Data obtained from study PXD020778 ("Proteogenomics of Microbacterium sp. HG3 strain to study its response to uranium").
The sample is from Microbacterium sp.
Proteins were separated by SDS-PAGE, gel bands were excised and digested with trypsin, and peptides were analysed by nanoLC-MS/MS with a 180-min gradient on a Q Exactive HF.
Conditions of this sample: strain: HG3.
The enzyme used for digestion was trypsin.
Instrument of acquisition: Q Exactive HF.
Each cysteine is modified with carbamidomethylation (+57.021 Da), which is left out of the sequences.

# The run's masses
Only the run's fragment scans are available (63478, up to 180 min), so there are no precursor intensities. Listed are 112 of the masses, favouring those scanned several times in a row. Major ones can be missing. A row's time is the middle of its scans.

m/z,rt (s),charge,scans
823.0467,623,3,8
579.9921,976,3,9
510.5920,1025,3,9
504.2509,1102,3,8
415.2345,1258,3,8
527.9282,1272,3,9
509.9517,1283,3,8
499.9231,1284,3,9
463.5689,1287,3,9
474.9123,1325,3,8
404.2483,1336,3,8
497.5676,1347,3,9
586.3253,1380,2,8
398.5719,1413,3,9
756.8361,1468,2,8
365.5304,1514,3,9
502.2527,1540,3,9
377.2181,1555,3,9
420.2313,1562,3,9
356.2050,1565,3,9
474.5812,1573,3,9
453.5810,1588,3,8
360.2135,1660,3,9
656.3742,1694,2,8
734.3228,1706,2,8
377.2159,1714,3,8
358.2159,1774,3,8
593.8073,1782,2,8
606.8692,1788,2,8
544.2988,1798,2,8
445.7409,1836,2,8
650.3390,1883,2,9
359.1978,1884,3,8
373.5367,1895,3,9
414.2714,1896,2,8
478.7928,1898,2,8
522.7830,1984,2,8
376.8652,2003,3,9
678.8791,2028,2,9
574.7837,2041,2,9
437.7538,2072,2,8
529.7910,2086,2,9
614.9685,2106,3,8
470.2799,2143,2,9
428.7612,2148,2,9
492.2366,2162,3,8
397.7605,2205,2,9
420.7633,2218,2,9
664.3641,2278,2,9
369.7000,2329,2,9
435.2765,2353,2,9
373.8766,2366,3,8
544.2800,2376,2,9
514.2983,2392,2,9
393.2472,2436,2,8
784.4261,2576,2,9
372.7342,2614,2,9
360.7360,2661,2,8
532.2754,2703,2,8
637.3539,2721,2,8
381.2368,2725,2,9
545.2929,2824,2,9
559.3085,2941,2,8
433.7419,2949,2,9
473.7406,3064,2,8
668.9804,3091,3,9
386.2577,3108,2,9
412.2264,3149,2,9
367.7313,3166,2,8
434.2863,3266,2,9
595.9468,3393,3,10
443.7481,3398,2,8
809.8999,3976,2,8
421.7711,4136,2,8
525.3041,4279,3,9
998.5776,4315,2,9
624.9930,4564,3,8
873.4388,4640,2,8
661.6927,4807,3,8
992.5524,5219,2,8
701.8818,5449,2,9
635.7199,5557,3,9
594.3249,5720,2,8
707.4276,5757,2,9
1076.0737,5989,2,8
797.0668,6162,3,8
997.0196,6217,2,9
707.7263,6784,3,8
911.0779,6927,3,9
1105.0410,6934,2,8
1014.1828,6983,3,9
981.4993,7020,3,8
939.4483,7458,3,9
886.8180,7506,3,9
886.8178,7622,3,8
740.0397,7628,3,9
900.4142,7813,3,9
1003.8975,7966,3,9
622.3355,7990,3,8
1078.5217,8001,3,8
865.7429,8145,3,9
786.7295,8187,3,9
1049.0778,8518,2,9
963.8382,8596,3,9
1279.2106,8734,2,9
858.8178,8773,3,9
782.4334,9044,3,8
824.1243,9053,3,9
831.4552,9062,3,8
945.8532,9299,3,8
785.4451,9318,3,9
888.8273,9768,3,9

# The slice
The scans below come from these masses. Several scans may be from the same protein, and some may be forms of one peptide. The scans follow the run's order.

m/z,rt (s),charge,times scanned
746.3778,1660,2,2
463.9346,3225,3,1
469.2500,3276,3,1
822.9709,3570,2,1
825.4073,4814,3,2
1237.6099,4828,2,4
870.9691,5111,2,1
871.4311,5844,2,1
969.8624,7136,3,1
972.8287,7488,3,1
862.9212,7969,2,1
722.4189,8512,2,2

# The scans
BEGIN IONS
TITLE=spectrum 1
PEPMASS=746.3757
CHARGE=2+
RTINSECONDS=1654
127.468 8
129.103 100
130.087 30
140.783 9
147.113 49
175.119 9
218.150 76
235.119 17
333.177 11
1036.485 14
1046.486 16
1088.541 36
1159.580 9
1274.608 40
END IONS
Proposed peptides:
#1 ADIRPGYSGELDAK	90%
From: Thiamine-binding protein (F6W70_06120, A0AAD3X442, Microbacterium maritypicum)
Explained peaks: 129.103: y1-H2O | 130.087: y1-NH3 | 147.113: y1 | 218.150: y2 | 333.177: y3 | 1036.485: y10 | 1046.486: b10 | 1159.580: b11 | 1274.608: b12

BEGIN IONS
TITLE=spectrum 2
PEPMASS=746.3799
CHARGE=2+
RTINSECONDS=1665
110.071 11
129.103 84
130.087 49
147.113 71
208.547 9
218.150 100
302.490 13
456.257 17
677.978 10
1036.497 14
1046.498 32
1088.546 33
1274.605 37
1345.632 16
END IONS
The same precursor as scan 1 and at about the same time. The peaks in common include that scan's b10, b12, y1, y2 and y10.
Proposed peptides:
#1 ADIRPGYSGELDAK	90%
From: Thiamine-binding protein (F6W70_06120, A0AAD3X442, Microbacterium maritypicum)
Explained peaks: 129.103: y1-H2O | 130.087: y1-NH3 | 147.113: y1 | 218.150: y2 | 456.257: b4 | 1036.497: y10 | 1046.498: b10 | 1274.605: b12 | 1345.632: b13

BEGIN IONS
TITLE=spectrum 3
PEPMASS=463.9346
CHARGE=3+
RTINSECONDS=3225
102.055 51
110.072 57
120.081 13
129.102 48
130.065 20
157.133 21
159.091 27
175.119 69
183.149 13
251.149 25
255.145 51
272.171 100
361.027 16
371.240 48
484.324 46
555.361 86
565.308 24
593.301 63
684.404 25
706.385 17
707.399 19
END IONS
Proposed peptides:
#1 LHEGGVIEAIVPR	99%
From: Lrp/AsnC family transcriptional regulator (NMQ05_12720, A0ACD4B3A3, Microbacterium maritypicum)
Explained peaks: 102.055: immonium E | 110.072: immonium H | 175.119: y1 | 251.149: b2 | 255.145: y2-NH3 | 272.171: y2 | 371.240: y3 | 484.324: y4 | 555.361: y5 | 565.308: a6 | 593.301: b6 | 684.404: y6 | 706.385: b7

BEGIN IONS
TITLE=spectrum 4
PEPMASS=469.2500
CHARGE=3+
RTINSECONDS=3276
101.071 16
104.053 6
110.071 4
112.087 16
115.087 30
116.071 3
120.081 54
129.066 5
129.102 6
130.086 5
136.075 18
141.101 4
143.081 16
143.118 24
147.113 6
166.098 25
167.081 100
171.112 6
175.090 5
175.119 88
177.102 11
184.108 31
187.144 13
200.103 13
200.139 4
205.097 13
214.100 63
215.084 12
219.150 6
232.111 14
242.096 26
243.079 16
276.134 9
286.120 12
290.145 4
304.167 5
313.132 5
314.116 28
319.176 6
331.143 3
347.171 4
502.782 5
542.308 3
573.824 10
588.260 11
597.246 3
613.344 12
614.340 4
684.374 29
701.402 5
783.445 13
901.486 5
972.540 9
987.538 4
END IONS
Proposed peptides:
#1 QMAAGFVAALRDR	99%
Explained peaks: 101.071: a1 | 104.053: immonium M | 112.087: immonium R-NH3 | 115.087: AA-CO internal | 120.081: immonium F | 129.066: AG internal | 143.081: AA internal | 143.118: VA-CO internal | 171.112: VA internal | 175.119: y1 | 177.102: GF-CO internal | 200.103: AAG internal | 205.097: GF internal | 232.111: a2 | 242.096: b2-H2O | 243.079: b2-NH3 | 276.134: AGF internal | 290.145: y2 | 304.167: GFV internal | 313.132: b3-H2O | 314.116: b3-NH3 | 331.143: b3 | 347.171: AAGF internal | 502.782: y9++ | 542.308: y4-NH3 | 573.824: y11++ | 588.260: b6-H2O | 613.344: y5-NH3 | 684.374: y6-NH3 | 701.402: y6 | 783.445: y7-NH3 | 987.538: y9-NH3

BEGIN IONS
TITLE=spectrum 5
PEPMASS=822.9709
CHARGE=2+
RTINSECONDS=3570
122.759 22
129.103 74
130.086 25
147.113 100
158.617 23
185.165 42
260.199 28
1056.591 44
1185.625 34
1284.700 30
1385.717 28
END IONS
Proposed peptides:
#1 LVTFGRDPAVEVTIK	90%
Explained peaks: 129.103: y1-H2O | 130.086: y1-NH3 | 147.113: y1 | 185.165: a2 | 260.199: y2 | 1056.591: b10 | 1185.625: b11 | 1284.700: b12 | 1385.717: b13

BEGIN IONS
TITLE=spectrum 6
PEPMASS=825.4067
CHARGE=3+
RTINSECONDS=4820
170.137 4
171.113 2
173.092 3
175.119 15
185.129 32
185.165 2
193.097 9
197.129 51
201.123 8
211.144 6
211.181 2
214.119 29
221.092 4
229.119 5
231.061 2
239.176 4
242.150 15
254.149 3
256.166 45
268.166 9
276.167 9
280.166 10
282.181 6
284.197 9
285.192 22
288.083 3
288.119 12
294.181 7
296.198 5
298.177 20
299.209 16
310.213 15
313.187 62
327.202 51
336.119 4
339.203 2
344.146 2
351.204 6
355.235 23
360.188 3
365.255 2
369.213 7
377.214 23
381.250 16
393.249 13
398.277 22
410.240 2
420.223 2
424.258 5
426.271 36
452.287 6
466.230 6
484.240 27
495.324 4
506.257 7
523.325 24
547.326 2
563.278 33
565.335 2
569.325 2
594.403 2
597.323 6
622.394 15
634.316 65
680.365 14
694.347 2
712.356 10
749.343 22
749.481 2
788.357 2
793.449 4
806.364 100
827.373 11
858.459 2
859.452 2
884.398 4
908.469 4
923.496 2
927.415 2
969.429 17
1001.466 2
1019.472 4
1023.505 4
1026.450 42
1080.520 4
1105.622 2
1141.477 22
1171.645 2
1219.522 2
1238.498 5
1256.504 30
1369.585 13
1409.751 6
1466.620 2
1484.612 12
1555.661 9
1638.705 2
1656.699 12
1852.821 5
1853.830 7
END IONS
Proposed peptides:
#1 IAAAVPVPVTADLDDGYGDAGETTR	99%
Explained peaks: 171.113: AV internal | 173.092: TA internal | 175.119: y1 | 185.129: b2 | 193.097: GY-CO internal | 197.129: VP internal | 201.123: VT internal | 214.119: AAA internal | 221.092: GY internal | 229.119: DL internal | 231.061: DD internal | 242.150: AAV internal | 256.166: b3 | 268.166: AVP internal | 276.167: y2 | 280.166: PVT-H2O internal | 288.083: DDG internal | 288.119: TAD internal | 294.181: PVP internal | 296.198: VPV internal | 298.177: PVT internal | 299.209: a4 | 313.187: AAAV internal | 327.202: b4 | 336.119: DGY internal | 339.203: AAVP internal | 344.146: DLD internal | 360.188: y3-NH3 | 369.213: PVTA internal | 377.214: y3 | 393.249: VPVP internal | 398.277: a5 | 426.271: b5 | 484.240: PVTAD internal | 506.257: y4 | 523.325: b6 | 563.278: y5 | 565.335: PVPVTA internal | 597.323: PVTADL internal | 622.394: b7 | 634.316: y6 | 749.343: y7 | 788.357: y8-H2O | 806.364: y8 | 969.429: y9 | 1026.450: y10 | 1105.622: b12 | 1141.477: y11 | 1238.498: y12-H2O | 1256.504: y12 | 1369.585: y13 | 1484.612: y14 | 1555.661: y15 | 1656.699: y16 | 1852.821: y18 | 1853.830: y18 isotope

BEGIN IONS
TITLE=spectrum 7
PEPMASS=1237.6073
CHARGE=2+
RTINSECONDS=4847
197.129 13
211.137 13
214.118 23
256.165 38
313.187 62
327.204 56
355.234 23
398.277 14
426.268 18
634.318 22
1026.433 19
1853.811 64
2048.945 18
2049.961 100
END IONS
The same neutral mass as scan 6, in a different charge state and at about the same time. Shared peaks include scan 6's b3, b4, b5, y6 and y10.
Proposed peptides:
#1 IAAAVPVPVTADLDDGYGDAGETTR	60%
#2 something else	40%
Explained peaks: 214.118: AAA internal | 256.165: b3 | 313.187: AAAV internal | 327.204: b4 | 398.277: a5 | 426.268: b5 | 634.318: y6 | 1026.433: y10 | 2048.945: y20

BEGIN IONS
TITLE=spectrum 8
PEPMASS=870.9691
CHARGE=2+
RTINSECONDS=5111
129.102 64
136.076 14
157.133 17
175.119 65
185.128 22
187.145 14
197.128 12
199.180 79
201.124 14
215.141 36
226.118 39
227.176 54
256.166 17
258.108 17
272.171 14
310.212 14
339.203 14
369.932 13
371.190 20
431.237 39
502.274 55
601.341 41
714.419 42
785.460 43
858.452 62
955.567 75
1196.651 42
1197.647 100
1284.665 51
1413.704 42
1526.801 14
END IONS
Proposed peptides:
#1 LLTESPQ[+0.9840]LPILECAR	80%
#2 something else	20%
From: Lrp/AsnC family transcriptional regulator (NMQ05_12720, A0ACD4B3A3, Microbacterium maritypicum), if the peptide is right
Explained peaks: 175.119: y1 | 187.145: LT-CO internal | 197.128: LT-H2O internal | 199.180: a2 | 215.141: LT internal | 227.176: b2 | 310.212: b3-H2O | 858.452: y7 | 1284.665: y11 | 1413.704: y12

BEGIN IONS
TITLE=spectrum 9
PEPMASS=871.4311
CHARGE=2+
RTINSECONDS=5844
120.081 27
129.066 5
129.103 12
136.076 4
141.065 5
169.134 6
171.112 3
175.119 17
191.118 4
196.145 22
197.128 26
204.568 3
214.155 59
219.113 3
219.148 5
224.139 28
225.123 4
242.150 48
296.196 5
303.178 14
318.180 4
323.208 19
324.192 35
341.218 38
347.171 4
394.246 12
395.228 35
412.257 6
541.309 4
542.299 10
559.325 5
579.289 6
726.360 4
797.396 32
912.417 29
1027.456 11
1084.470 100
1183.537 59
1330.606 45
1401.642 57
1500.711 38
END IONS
Proposed peptides:
#1 QLVAFVGDDAFFEGAR	99%
Explained peaks: 120.081: immonium F | 129.066: GA internal | 171.112: VA internal | 175.119: y1 | 191.118: AF-CO internal | 214.155: a2 | 219.113: AF internal | 224.139: b2-H2O | 225.123: b2-NH3 | 242.150: b2 | 303.178: y3 | 318.180: VAF internal | 323.208: b3-H2O | 324.192: b3-NH3 | 341.218: b3 | 394.246: b4-H2O | 395.228: b4-NH3 | 412.257: b4 | 541.309: b5-H2O | 542.299: b5-NH3 | 559.325: b5 | 579.289: y5 | 726.360: y6 | 797.396: y7 | 912.417: y8 | 1027.456: y9 | 1084.470: y10 | 1183.537: y11 | 1330.606: y12 | 1401.642: y13 | 1500.711: y14

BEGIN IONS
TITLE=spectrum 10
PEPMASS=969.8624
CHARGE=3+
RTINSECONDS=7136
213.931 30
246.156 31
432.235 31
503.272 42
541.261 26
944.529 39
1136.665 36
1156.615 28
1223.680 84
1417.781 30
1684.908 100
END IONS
Proposed peptides:
#1 QRDVVSPLAAVSPVADASSISQLIAWAR	60%
#2 something else	40%
Explained peaks: 246.156: y2 | 432.235: y3 | 503.272: y4 | 541.261: PVADAS internal | 944.529: y8 | 1223.680: b12 | 1684.908: y16

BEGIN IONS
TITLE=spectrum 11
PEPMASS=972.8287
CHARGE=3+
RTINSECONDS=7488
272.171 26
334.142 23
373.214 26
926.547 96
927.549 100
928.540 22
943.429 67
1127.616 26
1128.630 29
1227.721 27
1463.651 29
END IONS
Proposed peptides:
#1 HGSM[+15.9949]FEPVAGEAFDLIVSSPPFVITPR	60%
#2 something else	40%
Explained peaks: 272.171: y2 | 334.142: AFD internal | 373.214: y3 | 926.547: y8 | 927.549: y8 isotope | 943.429: b18-H2O++

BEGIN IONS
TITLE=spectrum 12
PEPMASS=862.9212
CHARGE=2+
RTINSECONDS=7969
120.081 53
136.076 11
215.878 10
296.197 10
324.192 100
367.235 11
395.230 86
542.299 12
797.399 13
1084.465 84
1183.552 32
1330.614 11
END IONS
Compared with scan 9, the neutral mass is about 17.02 Da lighter. Shared peaks include scan 9's y7, y10, y11 and y12. Moved by the same mass: that scan's b3 to 324.192, b4 to 395.230, b5 to 542.299.
Proposed peptides:
#1 [-17.0265]-QLVAFVGDDAFFEGAR	90%
Explained peaks: 120.081: immonium F | 296.197: a3 | 324.192: b3 | 367.235: a4 | 395.230: b4 | 542.299: b5 | 797.399: y7 | 1084.465: y10 | 1183.552: y11 | 1330.614: y12

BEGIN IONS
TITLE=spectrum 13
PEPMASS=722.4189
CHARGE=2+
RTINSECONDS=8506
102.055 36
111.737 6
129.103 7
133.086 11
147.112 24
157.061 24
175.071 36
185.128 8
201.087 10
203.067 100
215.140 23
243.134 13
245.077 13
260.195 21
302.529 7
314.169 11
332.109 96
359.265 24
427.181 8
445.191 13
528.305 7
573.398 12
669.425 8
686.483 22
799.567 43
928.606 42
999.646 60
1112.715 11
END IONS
Proposed peptides:
#1 SDELAELITLVLK	99%
Explained peaks: 102.055: immonium E | 129.103: y1-H2O | 147.112: y1 | 175.071: a2 | 185.128: LA internal | 201.087: AE internal | 203.067: b2 | 215.140: IT internal | 243.134: EL internal | 245.077: DE internal | 260.195: y2 | 314.169: ELA internal | 332.109: b3 | 359.265: y3 | 427.181: b4-H2O | 445.191: b4 | 573.398: y5 | 686.483: y6 | 799.567: y7 | 928.606: y8 | 999.646: y9 | 1112.715: y10

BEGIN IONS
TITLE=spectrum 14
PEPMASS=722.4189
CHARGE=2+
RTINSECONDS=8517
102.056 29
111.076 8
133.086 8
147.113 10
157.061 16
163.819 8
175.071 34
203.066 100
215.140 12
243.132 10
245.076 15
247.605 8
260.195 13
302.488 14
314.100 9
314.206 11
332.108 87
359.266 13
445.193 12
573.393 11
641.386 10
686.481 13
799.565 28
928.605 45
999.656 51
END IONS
The same precursor as scan 13 and at about the same time. Shared peaks include that scan's b4, y1, y2, y3, y5, y6, y7 and y8.
Proposed peptides:
#1 SDELAELITLVLK	99%
Explained peaks: 102.056: immonium E | 147.113: y1 | 175.071: a2 | 203.066: b2 | 215.140: IT internal | 243.132: EL internal | 245.076: DE internal | 260.195: y2 | 314.100: b3-H2O | 314.206: TLV internal | 332.108: b3 | 359.266: y3 | 445.193: b4 | 573.393: y5 | 686.481: y6 | 799.565: y7 | 928.605: y8

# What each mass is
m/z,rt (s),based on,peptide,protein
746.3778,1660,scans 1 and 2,ADIRPGYSGELDAK,Thiamine-binding protein (A0AAD3X442)
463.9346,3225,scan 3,LHEGGVIEAIVPR,Lrp/AsnC family transcriptional regulator (A0ACD4B3A3)
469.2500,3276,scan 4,QMAAGFVAALRDR,-
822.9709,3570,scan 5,LVTFGRDPAVEVTIK,-
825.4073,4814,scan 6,IAAAVPVPVTADLDDGYGDAGETTR,-
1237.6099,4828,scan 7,IAAAVPVPVTADLDDGYGDAGETTR (uncertain),-
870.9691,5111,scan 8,LLTESPQ[+0.9840]LPILECAR (uncertain),"Lrp/AsnC family transcriptional regulator (A0ACD4B3A3), if the peptide is right"
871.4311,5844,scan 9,QLVAFVGDDAFFEGAR,-
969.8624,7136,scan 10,QRDVVSPLAAVSPVADASSISQLIAWAR (uncertain),-
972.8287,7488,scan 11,HGSM[+15.9949]FEPVAGEAFDLIVSSPPFVITPR (uncertain),-
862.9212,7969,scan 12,[-17.0265]-QLVAFVGDDAFFEGAR,-
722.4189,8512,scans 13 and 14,SDELAELITLVLK,-